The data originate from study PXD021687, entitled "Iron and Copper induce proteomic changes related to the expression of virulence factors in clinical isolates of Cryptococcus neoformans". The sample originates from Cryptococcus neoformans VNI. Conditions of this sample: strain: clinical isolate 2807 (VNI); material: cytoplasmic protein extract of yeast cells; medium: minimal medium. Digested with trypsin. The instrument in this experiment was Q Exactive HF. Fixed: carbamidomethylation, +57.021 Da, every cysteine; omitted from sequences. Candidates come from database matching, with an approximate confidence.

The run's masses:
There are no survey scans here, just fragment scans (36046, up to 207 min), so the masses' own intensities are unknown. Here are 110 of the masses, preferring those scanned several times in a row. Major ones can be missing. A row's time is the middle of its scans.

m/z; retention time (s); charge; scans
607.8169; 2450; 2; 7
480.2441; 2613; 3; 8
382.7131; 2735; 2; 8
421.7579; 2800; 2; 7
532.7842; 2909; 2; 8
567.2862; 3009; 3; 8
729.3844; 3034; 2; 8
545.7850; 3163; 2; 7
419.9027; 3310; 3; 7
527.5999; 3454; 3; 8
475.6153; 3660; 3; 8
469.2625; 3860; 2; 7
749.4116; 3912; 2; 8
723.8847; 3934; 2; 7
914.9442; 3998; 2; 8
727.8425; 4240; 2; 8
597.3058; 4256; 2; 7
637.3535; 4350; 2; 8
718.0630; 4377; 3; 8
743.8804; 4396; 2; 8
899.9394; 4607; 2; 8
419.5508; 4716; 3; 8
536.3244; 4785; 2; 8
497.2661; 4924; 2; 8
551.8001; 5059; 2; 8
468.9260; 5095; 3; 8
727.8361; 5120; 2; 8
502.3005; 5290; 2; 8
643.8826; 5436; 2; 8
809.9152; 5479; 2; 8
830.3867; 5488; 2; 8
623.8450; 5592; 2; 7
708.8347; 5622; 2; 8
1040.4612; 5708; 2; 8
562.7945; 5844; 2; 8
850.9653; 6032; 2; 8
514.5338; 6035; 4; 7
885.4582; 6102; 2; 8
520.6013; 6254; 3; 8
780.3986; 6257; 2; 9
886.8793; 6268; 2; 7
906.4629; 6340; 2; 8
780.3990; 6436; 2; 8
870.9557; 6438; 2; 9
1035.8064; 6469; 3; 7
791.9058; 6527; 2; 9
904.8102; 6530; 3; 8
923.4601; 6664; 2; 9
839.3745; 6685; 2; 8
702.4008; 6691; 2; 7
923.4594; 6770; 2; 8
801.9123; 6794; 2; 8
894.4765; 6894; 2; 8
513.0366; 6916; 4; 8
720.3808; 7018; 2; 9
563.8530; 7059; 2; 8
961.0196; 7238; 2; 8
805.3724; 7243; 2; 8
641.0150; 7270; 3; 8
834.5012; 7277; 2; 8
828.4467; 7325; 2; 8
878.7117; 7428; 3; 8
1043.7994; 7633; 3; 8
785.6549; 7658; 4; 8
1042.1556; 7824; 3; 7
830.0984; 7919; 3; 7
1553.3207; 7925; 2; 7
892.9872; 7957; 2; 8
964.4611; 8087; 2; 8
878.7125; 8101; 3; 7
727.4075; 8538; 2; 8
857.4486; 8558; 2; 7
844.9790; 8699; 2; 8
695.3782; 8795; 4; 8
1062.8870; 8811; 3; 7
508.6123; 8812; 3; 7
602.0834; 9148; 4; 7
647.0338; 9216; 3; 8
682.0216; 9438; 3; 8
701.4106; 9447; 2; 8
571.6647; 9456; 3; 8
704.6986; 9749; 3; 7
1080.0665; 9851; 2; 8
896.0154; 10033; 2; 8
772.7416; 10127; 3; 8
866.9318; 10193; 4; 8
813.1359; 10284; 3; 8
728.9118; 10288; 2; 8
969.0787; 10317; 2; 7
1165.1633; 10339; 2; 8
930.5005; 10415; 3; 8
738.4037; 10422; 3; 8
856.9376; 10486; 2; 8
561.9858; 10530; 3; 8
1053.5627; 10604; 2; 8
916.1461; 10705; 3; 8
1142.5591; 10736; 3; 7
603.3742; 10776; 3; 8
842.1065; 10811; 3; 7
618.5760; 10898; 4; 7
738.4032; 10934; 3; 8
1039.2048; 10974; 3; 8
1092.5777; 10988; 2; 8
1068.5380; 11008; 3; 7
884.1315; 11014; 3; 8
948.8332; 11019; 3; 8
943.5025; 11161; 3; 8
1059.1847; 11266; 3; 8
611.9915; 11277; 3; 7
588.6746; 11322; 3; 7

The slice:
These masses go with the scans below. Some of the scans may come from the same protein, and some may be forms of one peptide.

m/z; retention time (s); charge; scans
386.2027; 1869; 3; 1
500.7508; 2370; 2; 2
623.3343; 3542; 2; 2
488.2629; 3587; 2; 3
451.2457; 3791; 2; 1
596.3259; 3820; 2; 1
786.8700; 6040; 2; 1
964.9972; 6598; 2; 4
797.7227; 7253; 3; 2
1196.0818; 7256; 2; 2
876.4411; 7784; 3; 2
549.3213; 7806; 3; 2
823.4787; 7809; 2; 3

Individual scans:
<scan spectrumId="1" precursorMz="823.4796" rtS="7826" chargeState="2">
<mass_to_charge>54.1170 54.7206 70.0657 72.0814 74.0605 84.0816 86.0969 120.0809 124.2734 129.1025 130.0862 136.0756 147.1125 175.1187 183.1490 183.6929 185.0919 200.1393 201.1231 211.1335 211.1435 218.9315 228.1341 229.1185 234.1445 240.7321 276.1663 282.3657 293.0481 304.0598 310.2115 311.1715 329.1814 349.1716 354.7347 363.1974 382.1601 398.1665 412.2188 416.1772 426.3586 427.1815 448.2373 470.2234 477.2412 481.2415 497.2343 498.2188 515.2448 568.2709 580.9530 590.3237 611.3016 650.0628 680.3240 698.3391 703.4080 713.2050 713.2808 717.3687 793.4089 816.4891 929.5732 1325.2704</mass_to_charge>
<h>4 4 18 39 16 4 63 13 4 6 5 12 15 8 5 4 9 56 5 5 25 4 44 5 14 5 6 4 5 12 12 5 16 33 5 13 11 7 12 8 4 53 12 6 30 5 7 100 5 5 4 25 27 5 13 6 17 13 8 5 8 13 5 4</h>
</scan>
Fragment ions: 175.1187 y1; 276.1663 y2; 363.1974 y3; 477.2412 y4; 590.3237 y5; 703.4080 y6; 816.4891 y7; 929.5732 y8; 228.1341 b2; 329.1814 b3; 311.1715 b3-H2O; 412.2188 b4-H2O; 200.1393 a2; 74.0605 immonium T; 86.0969 immonium L/I
Match: NLTTSSLLLILNSTR (confidence 99%)
Source protein: Actin-related protein 2/3 complex subunit 5 (CNAG_00318, J9VEK8)

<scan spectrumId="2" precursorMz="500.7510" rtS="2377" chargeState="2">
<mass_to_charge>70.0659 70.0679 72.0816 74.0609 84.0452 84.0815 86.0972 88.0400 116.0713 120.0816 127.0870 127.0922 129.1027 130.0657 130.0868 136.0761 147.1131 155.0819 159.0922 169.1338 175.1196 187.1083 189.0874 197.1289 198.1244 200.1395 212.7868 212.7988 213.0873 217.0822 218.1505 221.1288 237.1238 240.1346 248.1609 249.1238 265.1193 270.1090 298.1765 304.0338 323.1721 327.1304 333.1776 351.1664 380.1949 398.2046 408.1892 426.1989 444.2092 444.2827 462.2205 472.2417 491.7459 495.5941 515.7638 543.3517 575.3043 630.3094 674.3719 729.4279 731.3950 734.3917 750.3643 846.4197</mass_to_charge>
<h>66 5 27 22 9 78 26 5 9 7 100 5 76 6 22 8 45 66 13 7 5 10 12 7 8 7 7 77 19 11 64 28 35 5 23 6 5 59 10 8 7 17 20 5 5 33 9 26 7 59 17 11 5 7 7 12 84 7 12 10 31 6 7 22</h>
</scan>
Fragment ions: 147.1131 y1; 218.1505 y2; 333.1776 y3; 462.2205 y4; 575.3043 y5; 674.3719 y6; 731.3950 y7; 846.4197 y8; 472.2417 y9²⁺; 155.0819 b2; 270.1090 b3; 327.1304 b4; 426.1989 b5; 129.1027 y1-H2O; 130.0868 y1-NH3; 200.1395 y2-H2O; 444.2092 y4-H2O; 408.1892 b5-H2O; 127.0870 a2; 398.2046 a5; 491.7459 precursor-H2O²⁺; 213.0873 internal PD; 70.0659 immonium P; 72.0816 immonium V; 84.0452 immonium E-H2O; 84.0815 immonium K-NH3; 86.0972 immonium L/I; 88.0400 immonium D
Match: GPDGVLEDAK (confidence 99%)
Source protein: Actin-related protein 2/3 complex subunit 5 (CNAG_00318, J9VEK8)

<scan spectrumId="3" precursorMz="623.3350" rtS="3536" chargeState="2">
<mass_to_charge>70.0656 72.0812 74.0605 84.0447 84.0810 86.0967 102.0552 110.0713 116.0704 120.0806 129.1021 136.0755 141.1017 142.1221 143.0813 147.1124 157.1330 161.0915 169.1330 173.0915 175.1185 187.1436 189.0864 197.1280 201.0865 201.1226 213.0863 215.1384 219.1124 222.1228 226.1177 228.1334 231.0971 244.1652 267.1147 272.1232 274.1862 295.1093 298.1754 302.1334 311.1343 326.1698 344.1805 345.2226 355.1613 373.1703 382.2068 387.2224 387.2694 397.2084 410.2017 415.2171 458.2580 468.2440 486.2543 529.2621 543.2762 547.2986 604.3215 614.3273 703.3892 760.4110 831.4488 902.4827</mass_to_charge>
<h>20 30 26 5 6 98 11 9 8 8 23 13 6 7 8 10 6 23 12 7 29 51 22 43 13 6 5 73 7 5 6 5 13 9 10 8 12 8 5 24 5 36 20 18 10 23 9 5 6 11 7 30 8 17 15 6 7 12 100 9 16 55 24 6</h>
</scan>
Fragment ions: 175.1185 y1; 274.1862 y2; 387.2694 y3; 547.2986 y4; 604.3215 y5; 703.3892 y6; 760.4110 y7; 831.4488 y8; 902.4827 y9; 215.1384 b2; 344.1805 b3; 415.2171 b4; 486.2543 b5; 543.2762 b6; 197.1280 b2-H2O; 326.1698 b3-H2O; 397.2084 b4-H2O; 468.2440 b5-H2O; 187.1436 a2; 387.2224 a4; 458.2580 a5; 614.3273 precursor-H2O²⁺; 143.0813 internal AA; 173.0915 internal EA-CO; 201.0865 internal EA; 213.0863 internal TE-H2O; 228.1334 internal AGV; 231.0971 internal TE; 272.1232 internal EAA; 302.1334 internal TEA; 373.1703 internal TEAA; 72.0812 immonium V; 74.0605 immonium T; 84.0447 immonium E-H2O; 86.0967 immonium L/I; 102.0552 immonium E
Match: LTEAAGVGCIVR (confidence 99%)
Source protein: Actin-related protein 2/3 complex subunit 5 (CNAG_00318, J9VEK8)

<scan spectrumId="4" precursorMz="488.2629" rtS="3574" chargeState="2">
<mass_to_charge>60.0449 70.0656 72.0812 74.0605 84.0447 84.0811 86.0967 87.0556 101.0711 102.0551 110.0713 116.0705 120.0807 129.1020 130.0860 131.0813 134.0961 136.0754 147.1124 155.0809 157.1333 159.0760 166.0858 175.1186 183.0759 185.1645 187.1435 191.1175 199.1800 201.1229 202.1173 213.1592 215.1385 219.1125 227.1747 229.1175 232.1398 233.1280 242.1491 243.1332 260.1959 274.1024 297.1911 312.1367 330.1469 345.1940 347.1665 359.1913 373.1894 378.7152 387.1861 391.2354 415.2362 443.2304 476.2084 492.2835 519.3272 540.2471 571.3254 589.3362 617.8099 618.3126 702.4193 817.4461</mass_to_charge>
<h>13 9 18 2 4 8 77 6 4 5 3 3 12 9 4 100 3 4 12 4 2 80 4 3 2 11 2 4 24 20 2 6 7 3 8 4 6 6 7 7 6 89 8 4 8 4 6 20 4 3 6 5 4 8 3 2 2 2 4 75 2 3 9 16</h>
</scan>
Fragment ions: 147.1124 y1; 260.1959 y2; 391.2354 y3; 492.2835 y4; 589.3362 y5; 702.4193 y6; 817.4461 y7; 159.0760 b2; 274.1024 b3; 387.1861 b4; 129.1020 y1-H2O; 130.0860 y1-NH3; 571.3254 y5-H2O; 60.0449 a1; 131.0813 a2; 359.1913 a4; 201.1229 internal DI-CO; 229.1175 internal DI; 312.1367 internal PTM-H2O; 330.1469 internal PTM; 443.2304 internal IPTM; 70.0656 immonium P; 74.0605 immonium T; 84.0811 immonium K-NH3; 86.0967 immonium L/I
Match: SADIPTMIK (confidence 99%)
Source protein: Actin-related protein 2/3 complex subunit 5 (CNAG_00318, J9VEK8)

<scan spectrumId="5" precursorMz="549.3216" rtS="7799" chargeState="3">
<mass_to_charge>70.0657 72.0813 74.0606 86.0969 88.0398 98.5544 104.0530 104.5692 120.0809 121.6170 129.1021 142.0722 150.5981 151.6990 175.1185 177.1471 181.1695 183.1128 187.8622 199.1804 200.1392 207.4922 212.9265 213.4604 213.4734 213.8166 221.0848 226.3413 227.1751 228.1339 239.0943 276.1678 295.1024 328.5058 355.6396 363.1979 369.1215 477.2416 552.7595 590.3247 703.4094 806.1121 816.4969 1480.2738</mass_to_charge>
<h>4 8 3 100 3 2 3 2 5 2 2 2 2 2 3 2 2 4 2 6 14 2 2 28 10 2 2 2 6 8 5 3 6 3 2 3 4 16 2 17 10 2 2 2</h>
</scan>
Same neutral mass as scan 1, in a different charge state and at about the same time. The peaks in common include that scan's b2, y1, y2, y3, y4, y5, y6 and y7.
Fragment ions: 175.1185 y1; 276.1678 y2; 363.1979 y3; 477.2416 y4; 590.3247 y5; 703.4094 y6; 816.4969 y7; 228.1339 b2; 200.1392 a2; 199.1804 internal LL-CO; 227.1751 internal LL; 74.0606 immonium T; 86.0969 immonium L/I
Match: NLTTSSLLLILNSTR (confidence 99%)
Source protein: Actin-related protein 2/3 complex subunit 5 (CNAG_00318, J9VEK8)

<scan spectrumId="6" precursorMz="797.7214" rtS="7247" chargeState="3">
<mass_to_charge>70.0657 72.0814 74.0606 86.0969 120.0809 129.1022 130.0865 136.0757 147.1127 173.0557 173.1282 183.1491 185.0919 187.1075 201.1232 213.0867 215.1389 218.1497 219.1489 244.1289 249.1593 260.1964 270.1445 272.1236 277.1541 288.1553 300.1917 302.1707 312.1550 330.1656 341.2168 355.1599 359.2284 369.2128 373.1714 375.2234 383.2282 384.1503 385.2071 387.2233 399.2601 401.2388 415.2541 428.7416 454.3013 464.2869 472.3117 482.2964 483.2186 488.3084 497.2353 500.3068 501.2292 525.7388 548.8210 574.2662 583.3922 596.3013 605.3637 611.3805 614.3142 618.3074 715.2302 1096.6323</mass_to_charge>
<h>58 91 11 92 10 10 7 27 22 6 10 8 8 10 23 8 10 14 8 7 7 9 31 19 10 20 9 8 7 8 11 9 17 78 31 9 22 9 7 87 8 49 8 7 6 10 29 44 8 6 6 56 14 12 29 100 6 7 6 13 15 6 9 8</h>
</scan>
Fragment ions: 147.1127 y1; 74.0606 y1²⁺; 218.1497 y2; 618.3074 y6; 525.7388 y10²⁺; 574.2662 y11²⁺; 173.0557 b2; 272.1236 b3; 373.1714 b4; 501.2292 b6; 614.3142 b7; 129.1022 y1-H2O; 130.0865 y1-NH3; 201.1232 y2-NH3; 330.1656 y3-NH3; 355.1599 b4-H2O; 483.2186 b6-H2O; 596.3013 b7-H2O; 244.1289 a3; 185.0919 internal DP-CO; 213.0867 internal DP; 215.1389 internal TI; 302.1707 internal LST; 415.2541 internal LSTI; 70.0657 immonium P; 72.0814 immonium V; 86.0969 immonium L/I; 136.0757 immonium Y
Match: GDVTGALSTILTDPPYGDGVDEAK (confidence 90%)
Source protein: Actin-related protein 2/3 complex subunit 5 (CNAG_00318, J9VEK8)

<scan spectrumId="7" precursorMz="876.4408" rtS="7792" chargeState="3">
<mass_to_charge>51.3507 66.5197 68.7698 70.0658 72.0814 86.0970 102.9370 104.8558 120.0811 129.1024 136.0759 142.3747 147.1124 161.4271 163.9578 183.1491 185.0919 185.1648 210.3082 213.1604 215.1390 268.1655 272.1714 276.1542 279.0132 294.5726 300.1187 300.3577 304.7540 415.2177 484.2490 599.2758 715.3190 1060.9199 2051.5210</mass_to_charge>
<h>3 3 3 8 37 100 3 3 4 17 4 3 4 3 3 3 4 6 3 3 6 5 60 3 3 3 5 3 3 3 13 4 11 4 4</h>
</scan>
Fragment ions: 272.1714 y2; 484.2490 y4; 599.2758 y5; 185.0919 internal PS; 185.1648 internal VL-CO; 213.1604 internal VL; 300.1187 internal PSD; 70.0658 immonium P; 72.0814 immonium V; 86.0970 immonium L/I; 136.0759 immonium Y
Match: KIDIDALDEDVLLPSDLYDPDPR (confidence 60%) / other (confidence 40%)
Source protein: Actin-related protein 2/3 complex subunit 5 (CNAG_00318, J9VEK8), if the peptide is right

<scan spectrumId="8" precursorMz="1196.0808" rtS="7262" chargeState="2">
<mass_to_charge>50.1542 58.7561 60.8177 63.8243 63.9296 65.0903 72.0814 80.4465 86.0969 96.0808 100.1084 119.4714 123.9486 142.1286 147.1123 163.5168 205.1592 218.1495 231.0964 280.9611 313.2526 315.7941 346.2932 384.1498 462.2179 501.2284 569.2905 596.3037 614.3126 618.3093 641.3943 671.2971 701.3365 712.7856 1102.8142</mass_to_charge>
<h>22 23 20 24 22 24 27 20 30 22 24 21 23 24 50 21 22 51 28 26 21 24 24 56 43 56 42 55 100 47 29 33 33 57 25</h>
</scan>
Same neutral mass as scan 6, in a different charge state and at about the same time. The peaks in common include that scan's b6, b7, y1, y2 and y6.
Fragment ions: 147.1123 y1; 218.1495 y2; 462.2179 y4; 618.3093 y6; 501.2284 b6; 614.3126 b7; 596.3037 b7-H2O; 72.0814 immonium V; 86.0969 immonium L/I
Match: GDVTGALSTILTDPPYGDGVDEAK (confidence 90%)
Source protein: Actin-related protein 2/3 complex subunit 5 (CNAG_00318, J9VEK8)

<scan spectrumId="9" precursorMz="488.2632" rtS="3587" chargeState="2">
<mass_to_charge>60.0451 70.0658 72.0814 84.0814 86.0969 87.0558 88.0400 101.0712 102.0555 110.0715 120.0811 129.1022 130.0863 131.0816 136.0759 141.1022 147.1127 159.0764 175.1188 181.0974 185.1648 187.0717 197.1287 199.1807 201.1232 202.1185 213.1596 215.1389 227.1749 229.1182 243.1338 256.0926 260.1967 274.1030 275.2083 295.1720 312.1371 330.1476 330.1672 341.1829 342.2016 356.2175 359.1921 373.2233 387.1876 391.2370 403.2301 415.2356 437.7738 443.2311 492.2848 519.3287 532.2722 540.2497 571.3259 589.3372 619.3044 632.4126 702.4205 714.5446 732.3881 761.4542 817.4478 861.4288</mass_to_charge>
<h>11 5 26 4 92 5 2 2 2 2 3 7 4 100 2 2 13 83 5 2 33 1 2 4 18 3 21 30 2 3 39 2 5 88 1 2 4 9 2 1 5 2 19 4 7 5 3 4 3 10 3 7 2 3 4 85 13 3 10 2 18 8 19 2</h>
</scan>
The same precursor as scan 4 and at about the same time. The peaks in common include that scan's b4, y1, y2, y3, y4, y5, y6 and y7.
Fragment ions: 147.1127 y1; 260.1967 y2; 391.2370 y3; 492.2848 y4; 589.3372 y5; 295.1720 y5²⁺; 702.4205 y6; 817.4478 y7; 159.0764 b2; 274.1030 b3; 387.1876 b4; 129.1022 y1-H2O; 130.0863 y1-NH3; 373.2233 y3-H2O; 571.3259 y5-H2O; 256.0926 b3-H2O; 60.0451 a1; 131.0816 a2; 359.1921 a4; 187.0717 internal AD; 201.1232 internal DI-CO; 229.1182 internal DI; 312.1371 internal PTM-H2O; 330.1476 internal PTM; 443.2311 internal IPTM; 70.0658 immonium P; 84.0814 immonium K-NH3; 86.0969 immonium L/I; 88.0400 immonium D
Match: SADIPTMIK (confidence 99%)
Source protein: Actin-related protein 2/3 complex subunit 5 (CNAG_00318, J9VEK8)

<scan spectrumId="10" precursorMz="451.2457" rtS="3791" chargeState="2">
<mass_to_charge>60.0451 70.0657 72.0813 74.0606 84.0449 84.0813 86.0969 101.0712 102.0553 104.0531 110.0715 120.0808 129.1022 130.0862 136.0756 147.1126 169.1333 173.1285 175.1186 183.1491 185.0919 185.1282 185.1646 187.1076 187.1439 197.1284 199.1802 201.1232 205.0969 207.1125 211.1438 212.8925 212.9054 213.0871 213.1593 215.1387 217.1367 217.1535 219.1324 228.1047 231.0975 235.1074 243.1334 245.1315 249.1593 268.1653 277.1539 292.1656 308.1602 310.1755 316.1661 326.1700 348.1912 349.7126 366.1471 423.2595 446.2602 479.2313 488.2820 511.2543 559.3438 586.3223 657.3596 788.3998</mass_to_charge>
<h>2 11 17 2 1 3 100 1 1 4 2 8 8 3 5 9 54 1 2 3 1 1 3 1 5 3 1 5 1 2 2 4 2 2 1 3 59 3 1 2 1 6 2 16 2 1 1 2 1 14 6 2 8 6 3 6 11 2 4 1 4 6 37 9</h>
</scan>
Fragment ions: 147.1126 y1; 310.1755 y2; 423.2595 y3; 586.3223 y4; 657.3596 y5; 788.3998 y6; 245.1315 b2; 316.1661 b3; 479.2313 b4; 129.1022 y1-H2O; 130.0862 y1-NH3; 292.1656 y2-H2O; 217.1367 a2; 207.1125 internal AY-CO; 235.1074 internal AY; 249.1593 internal YL-CO; 277.1539 internal YL; 348.1912 internal AYL; 366.1471 internal MAY; 511.2543 internal AYLY; 84.0813 immonium K-NH3; 86.0969 immonium L/I; 104.0531 immonium M; 136.0756 immonium Y
Match: LMAYLYK (confidence 99%)
Source protein: Actin-related protein 2/3 complex subunit 5 (CNAG_00318, J9VEK8)

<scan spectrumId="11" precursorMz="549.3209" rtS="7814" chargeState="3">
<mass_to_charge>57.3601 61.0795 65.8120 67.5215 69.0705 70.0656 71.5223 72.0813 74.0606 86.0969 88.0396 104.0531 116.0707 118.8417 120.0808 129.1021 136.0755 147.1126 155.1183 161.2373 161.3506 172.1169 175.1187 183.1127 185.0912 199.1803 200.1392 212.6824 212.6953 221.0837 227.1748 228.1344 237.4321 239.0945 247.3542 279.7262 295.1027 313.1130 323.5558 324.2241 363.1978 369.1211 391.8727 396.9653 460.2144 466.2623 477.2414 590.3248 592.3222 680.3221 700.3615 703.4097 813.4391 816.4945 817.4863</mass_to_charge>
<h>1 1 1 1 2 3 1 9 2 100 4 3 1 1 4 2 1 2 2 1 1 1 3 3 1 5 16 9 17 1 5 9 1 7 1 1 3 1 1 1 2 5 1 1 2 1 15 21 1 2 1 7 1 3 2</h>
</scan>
The same precursor as scan 5 and at about the same time. Recurring here: scan 5's b2, y1, y3, y4, y5, y6 and y7.
Fragment ions: 175.1187 y1; 363.1978 y3; 477.2414 y4; 590.3248 y5; 703.4097 y6; 816.4945 y7; 228.1344 b2; 460.2144 y4-NH3; 813.4391 b8-NH3; 200.1392 a2; 199.1803 internal LL-CO; 227.1748 internal LL; 74.0606 immonium T; 86.0969 immonium L/I
Match: NLTTSSLLLILNSTR (confidence 99%)
Source protein: Actin-related protein 2/3 complex subunit 5 (CNAG_00318, J9VEK8)

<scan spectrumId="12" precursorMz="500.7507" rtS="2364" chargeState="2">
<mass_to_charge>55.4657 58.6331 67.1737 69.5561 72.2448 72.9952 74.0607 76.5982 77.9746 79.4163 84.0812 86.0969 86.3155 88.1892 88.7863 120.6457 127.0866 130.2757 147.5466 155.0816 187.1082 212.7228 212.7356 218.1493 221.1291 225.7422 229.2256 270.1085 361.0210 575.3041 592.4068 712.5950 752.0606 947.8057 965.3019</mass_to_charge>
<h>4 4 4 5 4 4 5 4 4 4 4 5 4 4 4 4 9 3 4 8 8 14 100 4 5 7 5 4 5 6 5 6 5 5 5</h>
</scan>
The same precursor as scan 2 and at about the same time. Shared peaks include scan 2's b2, b3, y2 and y5.
Fragment ions: 218.1493 y2; 575.3041 y5; 155.0816 b2; 270.1085 b3; 127.0866 a2; 84.0812 immonium K-NH3; 86.0969 immonium L/I
Match: GPDGVLEDAK (confidence 90%)
Source protein: Actin-related protein 2/3 complex subunit 5 (CNAG_00318, J9VEK8)

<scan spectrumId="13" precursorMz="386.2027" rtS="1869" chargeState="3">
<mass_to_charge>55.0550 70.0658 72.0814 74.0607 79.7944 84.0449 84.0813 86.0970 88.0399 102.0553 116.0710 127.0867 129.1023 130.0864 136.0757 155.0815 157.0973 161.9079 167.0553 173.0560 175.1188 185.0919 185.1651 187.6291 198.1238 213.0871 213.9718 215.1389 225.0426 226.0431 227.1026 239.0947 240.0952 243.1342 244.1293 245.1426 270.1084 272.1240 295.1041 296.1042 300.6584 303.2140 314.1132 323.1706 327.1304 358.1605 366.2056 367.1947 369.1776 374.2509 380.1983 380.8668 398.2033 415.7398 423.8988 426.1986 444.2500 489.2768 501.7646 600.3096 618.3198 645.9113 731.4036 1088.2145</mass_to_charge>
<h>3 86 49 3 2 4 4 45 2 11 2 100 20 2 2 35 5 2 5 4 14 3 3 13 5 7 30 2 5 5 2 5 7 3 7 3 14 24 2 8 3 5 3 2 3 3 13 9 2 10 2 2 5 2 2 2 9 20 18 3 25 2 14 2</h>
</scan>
Compared with scan 2, the neutral mass is about 156.10 Da heavier. Shared peaks include that scan's b2, b3, b4 and b5. Shifted by that mass: that scan's y1 to 303.2140 (y2 here), y2 to 374.2509 (y3 here), y3 to 489.2768 (y4 here), y4 to 618.3198 (y5 here), y5 to 731.4036 (y6 here).
Fragment ions: 175.1188 y1; 303.2140 y2; 374.2509 y3; 187.6291 y3²⁺; 489.2768 y4; 245.1426 y4²⁺; 618.3198 y5; 731.4036 y6; 366.2056 y6²⁺; 415.7398 y7²⁺; 444.2500 y8²⁺; 501.7646 y9²⁺; 367.1947 y10³⁺; 155.0815 b2; 270.1084 b3; 327.1304 b4; 426.1986 b5; 600.3096 y5-H2O; 300.6584 y5-H2O²⁺; 127.0867 a2; 398.2033 a5; 380.1983 precursor-H2O³⁺; 129.1023 internal GV-CO; 157.0973 internal GV; 173.0560 internal DG; 185.0919 internal PD-CO; 213.0871 internal PD; 215.1389 internal LE-CO; 243.1342 internal LE; 272.1240 internal DGV; 358.1605 internal LED; 369.1776 internal PDGV; 70.0658 immonium P; 72.0814 immonium V; 84.0449 immonium E-H2O; 84.0813 immonium K-NH3; 86.0970 immonium L/I; 88.0399 immonium D; 102.0553 immonium E
Match: GPDGVLEDAKR (confidence 99%)
Source protein: Actin-related protein 2/3 complex subunit 5 (CNAG_00318, J9VEK8)

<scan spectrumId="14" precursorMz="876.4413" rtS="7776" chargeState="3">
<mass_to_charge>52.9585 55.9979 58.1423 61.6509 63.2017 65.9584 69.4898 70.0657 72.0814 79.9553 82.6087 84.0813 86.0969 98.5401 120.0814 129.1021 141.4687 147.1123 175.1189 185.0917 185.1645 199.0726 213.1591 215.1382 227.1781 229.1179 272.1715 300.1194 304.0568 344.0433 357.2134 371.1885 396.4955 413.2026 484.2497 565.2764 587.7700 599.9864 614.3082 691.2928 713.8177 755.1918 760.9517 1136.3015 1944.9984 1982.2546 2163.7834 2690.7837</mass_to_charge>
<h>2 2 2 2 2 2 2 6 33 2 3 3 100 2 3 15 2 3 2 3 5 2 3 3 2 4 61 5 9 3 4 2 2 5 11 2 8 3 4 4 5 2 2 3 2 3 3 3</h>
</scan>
Fragment ions: 175.1189 y1; 272.1715 y2; 484.2497 y4; 587.7700 y10²⁺; 357.2134 b3; 614.3082 b11²⁺; 185.0917 internal PS; 185.1645 internal VL-CO; 213.1591 internal VL; 229.1179 internal ID; 300.1194 internal PSD; 413.2026 internal LPSD; 691.2928 internal PSDLYD; 70.0657 immonium P; 72.0814 immonium V; 84.0813 immonium K-NH3; 86.0969 immonium L/I
Match: KIDIDALDEDVLLPSDLYDPDPR (confidence 90%)
Source protein: Actin-related protein 2/3 complex subunit 5 (CNAG_00318, J9VEK8)

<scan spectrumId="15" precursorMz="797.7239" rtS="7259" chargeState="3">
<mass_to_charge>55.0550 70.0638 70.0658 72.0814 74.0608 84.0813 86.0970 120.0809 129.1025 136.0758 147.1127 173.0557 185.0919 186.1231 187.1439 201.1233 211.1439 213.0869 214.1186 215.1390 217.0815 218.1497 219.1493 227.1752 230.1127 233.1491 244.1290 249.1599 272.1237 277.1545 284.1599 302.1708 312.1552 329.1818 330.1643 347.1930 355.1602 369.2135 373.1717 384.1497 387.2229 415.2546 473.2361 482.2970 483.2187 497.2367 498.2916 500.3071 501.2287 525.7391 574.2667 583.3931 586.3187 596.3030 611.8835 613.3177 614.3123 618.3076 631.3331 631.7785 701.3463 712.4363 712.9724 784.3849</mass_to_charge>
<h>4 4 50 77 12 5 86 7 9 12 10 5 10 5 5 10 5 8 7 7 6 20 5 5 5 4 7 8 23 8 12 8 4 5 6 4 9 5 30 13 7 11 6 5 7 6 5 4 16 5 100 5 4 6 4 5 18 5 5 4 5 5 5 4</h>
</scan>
Same neutral mass as scan 8, in a different charge state and at about the same time. Shared peaks include that scan's b6, b7, y1, y2 and y6.
Fragment ions: 147.1127 y1; 74.0608 y1²⁺; 218.1497 y2; 347.1930 y3; 618.3076 y6; 525.7391 y10²⁺; 574.2667 y11²⁺; 631.7785 y12²⁺; 173.0557 b2; 272.1237 b3; 373.1717 b4; 501.2287 b6; 614.3123 b7; 701.3463 b8; 129.1025 y1-H2O; 201.1233 y2-NH3; 329.1818 y3-H2O; 330.1643 y3-NH3; 355.1602 b4-H2O; 483.2187 b6-H2O; 596.3030 b7-H2O; 784.3849 b9-H2O; 244.1290 a3; 473.2361 a6; 586.3187 a7; 185.0919 internal DP-CO; 187.1439 internal TI-CO; 213.0869 internal DP; 215.1390 internal TI; 217.0815 internal TD; 227.1752 internal IL; 230.1127 internal TGA; 284.1599 internal LST-H2O; 302.1708 internal LST; 415.2546 internal LSTI; 70.0658 immonium P; 72.0814 immonium V; 84.0813 immonium K-NH3; 86.0970 immonium L/I; 136.0758 immonium Y
Match: GDVTGALSTILTDPPYGDGVDEAK (confidence 99%)
Source protein: Actin-related protein 2/3 complex subunit 5 (CNAG_00318, J9VEK8)

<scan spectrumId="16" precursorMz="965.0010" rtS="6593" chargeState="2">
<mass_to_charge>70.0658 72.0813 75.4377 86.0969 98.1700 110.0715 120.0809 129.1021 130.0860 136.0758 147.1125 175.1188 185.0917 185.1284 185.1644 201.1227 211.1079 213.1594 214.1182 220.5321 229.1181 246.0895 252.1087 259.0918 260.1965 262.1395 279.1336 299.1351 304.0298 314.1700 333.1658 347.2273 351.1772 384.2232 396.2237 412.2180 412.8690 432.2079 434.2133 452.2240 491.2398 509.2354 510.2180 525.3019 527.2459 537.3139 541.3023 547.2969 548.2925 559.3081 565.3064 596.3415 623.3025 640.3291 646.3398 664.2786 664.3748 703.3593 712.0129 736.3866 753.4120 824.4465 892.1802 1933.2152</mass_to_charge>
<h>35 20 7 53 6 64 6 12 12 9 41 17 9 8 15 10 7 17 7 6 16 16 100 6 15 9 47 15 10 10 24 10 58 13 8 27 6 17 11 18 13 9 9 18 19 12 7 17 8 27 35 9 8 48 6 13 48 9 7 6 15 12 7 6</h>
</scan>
Fragment ions: 147.1125 y1; 260.1965 y2; 347.2273 y3; 559.3081 y5; 646.3398 y6; 703.3593 y7; 229.1181 b2; 527.2459 b5; 640.3291 b6; 753.4120 b7; 824.4465 b8; 129.1021 y1-H2O; 130.0860 y1-NH3; 541.3023 y5-H2O; 211.1079 b2-H2O; 509.2354 b5-H2O; 510.2180 b5-NH3; 623.3025 b6-NH3; 736.3866 b7-NH3; 201.1227 a2; 299.1351 internal PSN; 412.2180 internal PSNI; 525.3019 internal PSNIL; 596.3415 internal PSNILA; 70.0658 immonium P; 86.0969 immonium L/I
Match: IDPSNILALSSDGSPDSLK (confidence 90%)
Source protein: Short-chain dehydrogenase (CNAG_04657, J9W0I8)

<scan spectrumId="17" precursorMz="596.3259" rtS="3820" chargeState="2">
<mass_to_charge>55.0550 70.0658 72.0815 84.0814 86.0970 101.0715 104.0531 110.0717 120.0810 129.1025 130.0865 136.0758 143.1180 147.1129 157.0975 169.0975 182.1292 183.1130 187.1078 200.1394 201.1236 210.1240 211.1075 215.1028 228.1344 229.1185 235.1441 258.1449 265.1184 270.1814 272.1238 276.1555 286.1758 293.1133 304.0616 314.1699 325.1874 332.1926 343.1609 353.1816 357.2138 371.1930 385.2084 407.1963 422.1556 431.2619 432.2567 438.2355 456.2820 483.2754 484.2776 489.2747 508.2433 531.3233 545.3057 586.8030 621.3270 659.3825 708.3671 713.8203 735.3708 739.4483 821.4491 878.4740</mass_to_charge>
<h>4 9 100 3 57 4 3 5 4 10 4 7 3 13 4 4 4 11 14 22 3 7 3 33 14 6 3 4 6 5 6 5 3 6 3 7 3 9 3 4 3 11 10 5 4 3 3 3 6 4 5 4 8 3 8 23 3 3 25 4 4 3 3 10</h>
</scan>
Fragment ions: 147.1129 y1; 332.1926 y3; 431.2619 y4; 545.3057 y5; 708.3671 y6; 821.4491 y7; 878.4740 y8; 489.2747 y9²⁺; 215.1028 b2; 314.1699 b3; 371.1930 b4; 484.2776 b5; 129.1025 y1-H2O; 130.0865 y1-NH3; 200.1394 y2-H2O; 201.1236 y2-NH3; 353.1816 b4-H2O; 187.1078 a2; 286.1758 a3; 456.2820 a5; 157.0975 internal VG; 270.1814 internal VGI; 272.1238 internal DVG; 385.2084 internal DVGI; 72.0815 immonium V; 84.0814 immonium K-NH3; 86.0970 immonium L/I; 136.0758 immonium Y
Match: VDVGIYNVNAK (confidence 90%)
Source protein: Short-chain dehydrogenase (CNAG_04657, J9W0I8)
Probably mixed in: QVLDNLTMEK, charge 2, m/z 595.81; its peaks: 228.1344 b2; 276.1555 y2; 407.1963 y3; 508.2433 y4; 621.3270 y5; 735.3708 y6

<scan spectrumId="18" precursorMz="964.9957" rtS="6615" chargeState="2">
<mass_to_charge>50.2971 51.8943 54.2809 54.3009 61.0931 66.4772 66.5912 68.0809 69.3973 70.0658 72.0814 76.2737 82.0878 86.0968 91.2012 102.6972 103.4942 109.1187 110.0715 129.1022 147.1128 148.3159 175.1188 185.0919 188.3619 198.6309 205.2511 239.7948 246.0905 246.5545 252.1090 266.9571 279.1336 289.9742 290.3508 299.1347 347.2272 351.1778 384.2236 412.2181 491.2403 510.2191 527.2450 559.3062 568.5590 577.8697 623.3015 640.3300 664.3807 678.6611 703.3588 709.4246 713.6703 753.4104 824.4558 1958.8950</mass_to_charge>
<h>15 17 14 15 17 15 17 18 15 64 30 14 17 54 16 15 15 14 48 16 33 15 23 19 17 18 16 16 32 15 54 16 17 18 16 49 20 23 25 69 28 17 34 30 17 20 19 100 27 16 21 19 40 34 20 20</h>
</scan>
Same precursor as scan 16 and at about the same time. The peaks in common include that scan's b5, b6, b7, b8, y1, y3, y5 and y7.
Fragment ions: 147.1128 y1; 347.2272 y3; 559.3062 y5; 703.3588 y7; 527.2450 b5; 640.3300 b6; 753.4104 b7; 824.4558 b8; 129.1022 y1-H2O; 510.2191 b5-NH3; 623.3015 b6-NH3; 299.1347 internal PSN; 412.2181 internal PSNI; 70.0658 immonium P; 86.0968 immonium L/I
Match: IDPSNILALSSDGSPDSLK (confidence 90%)
Source protein: Short-chain dehydrogenase (CNAG_04657, J9W0I8)

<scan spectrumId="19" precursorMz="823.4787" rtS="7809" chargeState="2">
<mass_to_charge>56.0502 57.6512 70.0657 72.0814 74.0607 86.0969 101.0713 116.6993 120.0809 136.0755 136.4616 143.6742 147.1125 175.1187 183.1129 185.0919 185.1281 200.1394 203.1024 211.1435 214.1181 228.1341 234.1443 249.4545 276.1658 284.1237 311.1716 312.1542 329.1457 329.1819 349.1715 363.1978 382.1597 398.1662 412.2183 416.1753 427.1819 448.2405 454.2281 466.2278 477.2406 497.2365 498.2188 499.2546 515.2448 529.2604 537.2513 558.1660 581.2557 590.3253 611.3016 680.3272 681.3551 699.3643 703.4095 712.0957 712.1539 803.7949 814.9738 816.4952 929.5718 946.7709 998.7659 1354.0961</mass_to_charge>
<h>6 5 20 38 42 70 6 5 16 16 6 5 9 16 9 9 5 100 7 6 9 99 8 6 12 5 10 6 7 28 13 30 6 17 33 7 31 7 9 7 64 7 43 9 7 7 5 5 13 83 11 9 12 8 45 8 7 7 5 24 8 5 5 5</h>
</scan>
Same neutral mass as scan 5, at another charge and at about the same time. Shared peaks include scan 5's b2, y1, y2, y3, y4, y5, y6 and y7.
Fragment ions: 175.1187 y1; 276.1658 y2; 363.1978 y3; 477.2406 y4; 590.3253 y5; 703.4095 y6; 816.4952 y7; 929.5718 y8; 228.1341 b2; 329.1819 b3; 311.1716 b3-H2O; 312.1542 b3-NH3; 412.2183 b4-H2O; 499.2546 b5-H2O; 699.3643 b7-H2O; 200.1394 a2; 185.0919 internal TT-H2O; 203.1024 internal TT; 74.0607 immonium T; 86.0969 immonium L/I
Match: NLTTSSLLLILNSTR (confidence 99%)
Source protein: Actin-related protein 2/3 complex subunit 5 (CNAG_00318, J9VEK8)

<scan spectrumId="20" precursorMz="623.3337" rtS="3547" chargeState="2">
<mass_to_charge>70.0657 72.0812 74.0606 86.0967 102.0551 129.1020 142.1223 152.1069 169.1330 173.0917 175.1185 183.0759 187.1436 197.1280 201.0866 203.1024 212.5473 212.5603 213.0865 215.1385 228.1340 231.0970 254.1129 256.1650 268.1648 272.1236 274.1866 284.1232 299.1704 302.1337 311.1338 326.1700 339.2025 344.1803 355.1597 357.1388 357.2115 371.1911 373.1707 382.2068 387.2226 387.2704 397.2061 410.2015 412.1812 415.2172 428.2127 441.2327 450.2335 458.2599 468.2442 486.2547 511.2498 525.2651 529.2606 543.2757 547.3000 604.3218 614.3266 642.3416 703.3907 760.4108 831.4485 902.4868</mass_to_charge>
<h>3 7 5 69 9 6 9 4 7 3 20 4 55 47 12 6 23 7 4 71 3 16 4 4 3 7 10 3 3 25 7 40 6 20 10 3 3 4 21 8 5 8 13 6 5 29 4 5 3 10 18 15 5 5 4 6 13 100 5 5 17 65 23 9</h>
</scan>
The same precursor as scan 3 and at about the same time. Shared peaks include scan 3's y2, y3, y4, y5, y6, y7, y8 and y9.
Fragment ions: 175.1185 y1; 274.1866 y2; 387.2704 y3; 547.3000 y4; 604.3218 y5; 703.3907 y6; 760.4108 y7; 831.4485 y8; 902.4868 y9; 215.1385 b2; 344.1803 b3; 415.2172 b4; 486.2547 b5; 543.2757 b6; 642.3416 b7; 197.1280 b2-H2O; 326.1700 b3-H2O; 397.2061 b4-H2O; 468.2442 b5-H2O; 525.2651 b6-H2O; 187.1436 a2; 387.2226 a4; 458.2599 a5; 614.3266 precursor-H2O²⁺; 173.0917 internal EA-CO; 183.0759 internal EA-H2O; 201.0866 internal EA; 203.1024 internal TE-CO; 213.0865 internal TE-H2O; 228.1340 internal AGV; 231.0970 internal TE; 254.1129 internal EAA-H2O; 272.1236 internal EAA; 284.1232 internal TEA-H2O; 299.1704 internal AAGV; 302.1337 internal TEA; 373.1707 internal TEAA; 72.0812 immonium V; 74.0606 immonium T; 86.0967 immonium L/I; 102.0551 immonium E
Match: LTEAAGVGCIVR (confidence 99%)
Source protein: Actin-related protein 2/3 complex subunit 5 (CNAG_00318, J9VEK8)

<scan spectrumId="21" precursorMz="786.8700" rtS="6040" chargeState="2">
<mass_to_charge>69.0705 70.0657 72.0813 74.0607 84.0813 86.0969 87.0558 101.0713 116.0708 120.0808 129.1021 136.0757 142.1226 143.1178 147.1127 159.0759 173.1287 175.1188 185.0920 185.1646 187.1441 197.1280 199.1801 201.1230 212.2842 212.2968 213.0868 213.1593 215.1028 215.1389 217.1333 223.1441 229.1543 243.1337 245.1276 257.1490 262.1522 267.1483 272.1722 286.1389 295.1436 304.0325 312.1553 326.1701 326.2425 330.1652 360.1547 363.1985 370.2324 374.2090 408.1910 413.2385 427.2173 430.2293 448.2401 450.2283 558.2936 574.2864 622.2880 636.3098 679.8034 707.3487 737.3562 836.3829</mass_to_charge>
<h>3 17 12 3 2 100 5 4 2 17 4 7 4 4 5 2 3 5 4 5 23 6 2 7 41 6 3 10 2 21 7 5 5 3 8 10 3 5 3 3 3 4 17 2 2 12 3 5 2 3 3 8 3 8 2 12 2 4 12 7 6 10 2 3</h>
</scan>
Fragment ions: 175.1188 y1; 262.1522 y2; 363.1985 y3; 450.2283 y4; 636.3098 y5; 707.3487 y6; 836.3829 y7; 622.2880 y10²⁺; 679.8034 y11²⁺; 215.1389 b2; 330.1652 b3; 427.2173 b4; 574.2864 b5; 737.3562 b6; 245.1276 y2-NH3; 197.1280 b2-H2O; 312.1553 b3-H2O; 187.1441 a2; 185.0920 internal DP-CO; 213.0868 internal DP; 360.1547 internal DPF; 408.1910 internal PFY; 70.0657 immonium P; 74.0607 immonium T; 86.0969 immonium L/I; 120.0808 immonium F; 136.0757 immonium Y
Match: ITDPFYEAWSTSR (confidence 99%)
Source protein: Meiotic recombination-related protein (CNAG_00995, J9VKZ3)

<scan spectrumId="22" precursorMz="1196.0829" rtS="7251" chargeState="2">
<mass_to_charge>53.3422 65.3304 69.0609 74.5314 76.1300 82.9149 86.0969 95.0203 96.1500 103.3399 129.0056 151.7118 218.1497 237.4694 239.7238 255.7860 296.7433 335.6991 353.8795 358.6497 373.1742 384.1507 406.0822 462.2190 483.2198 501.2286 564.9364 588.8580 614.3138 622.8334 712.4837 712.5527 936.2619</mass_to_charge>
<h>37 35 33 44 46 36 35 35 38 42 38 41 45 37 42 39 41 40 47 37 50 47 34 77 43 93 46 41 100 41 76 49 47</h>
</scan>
The same neutral mass as scan 15, at another charge and at about the same time. Shared peaks include that scan's b4, b6, b7 and y2.
Fragment ions: 218.1497 y2; 462.2190 y4; 373.1742 b4; 501.2286 b6; 614.3138 b7; 483.2198 b6-H2O; 86.0969 immonium L/I
Match: GDVTGALSTILTDPPYGDGVDEAK (confidence 60%) / other (confidence 40%)
Source protein: Actin-related protein 2/3 complex subunit 5 (CNAG_00318, J9VEK8), if the peptide is right

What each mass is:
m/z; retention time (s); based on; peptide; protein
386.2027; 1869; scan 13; GPDGVLEDAKR; Actin-related protein 2/3 complex subunit 5 (J9VEK8)
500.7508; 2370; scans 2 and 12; GPDGVLEDAK; Actin-related protein 2/3 complex subunit 5 (J9VEK8)
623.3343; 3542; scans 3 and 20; LTEAAGVGCIVR; Actin-related protein 2/3 complex subunit 5 (J9VEK8)
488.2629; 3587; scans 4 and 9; SADIPTMIK; Actin-related protein 2/3 complex subunit 5 (J9VEK8)
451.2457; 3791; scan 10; LMAYLYK; Actin-related protein 2/3 complex subunit 5 (J9VEK8)
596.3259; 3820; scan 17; VDVGIYNVNAK; Short-chain dehydrogenase (J9W0I8)
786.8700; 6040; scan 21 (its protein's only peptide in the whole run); ITDPFYEAWSTSR; Meiotic recombination-related protein (J9VKZ3) (rests on one peptide)
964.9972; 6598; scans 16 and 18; IDPSNILALSSDGSPDSLK; Short-chain dehydrogenase (J9W0I8)
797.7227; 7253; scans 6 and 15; GDVTGALSTILTDPPYGDGVDEAK; Actin-related protein 2/3 complex subunit 5 (J9VEK8)
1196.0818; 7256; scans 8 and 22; GDVTGALSTILTDPPYGDGVDEAK; Actin-related protein 2/3 complex subunit 5 (J9VEK8)
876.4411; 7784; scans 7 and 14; KIDIDALDEDVLLPSDLYDPDPR; Actin-related protein 2/3 complex subunit 5 (J9VEK8)
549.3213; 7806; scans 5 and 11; NLTTSSLLLILNSTR; Actin-related protein 2/3 complex subunit 5 (J9VEK8)
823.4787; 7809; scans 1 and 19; NLTTSSLLLILNSTR; Actin-related protein 2/3 complex subunit 5 (J9VEK8)

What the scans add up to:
- Scans 1, 2, 3, 4, 5, 6, 8, 9, 10, 11, 12, 13, 14, 15, 19 and 20: 8 peptides of Actin-related protein 2/3 complex subunit 5 (CNAG_00318, J9VEK8). These scans cover residues 8-41, 53-100, 110-116 and 139-150 of its 158 residues. Scans 7 and 22 may belong here too.
- Scans 16, 17 and 18: 2 peptides of Short-chain dehydrogenase (CNAG_04657, J9W0I8). These scans cover residues 50-68 and 83-93 of its 255 residues.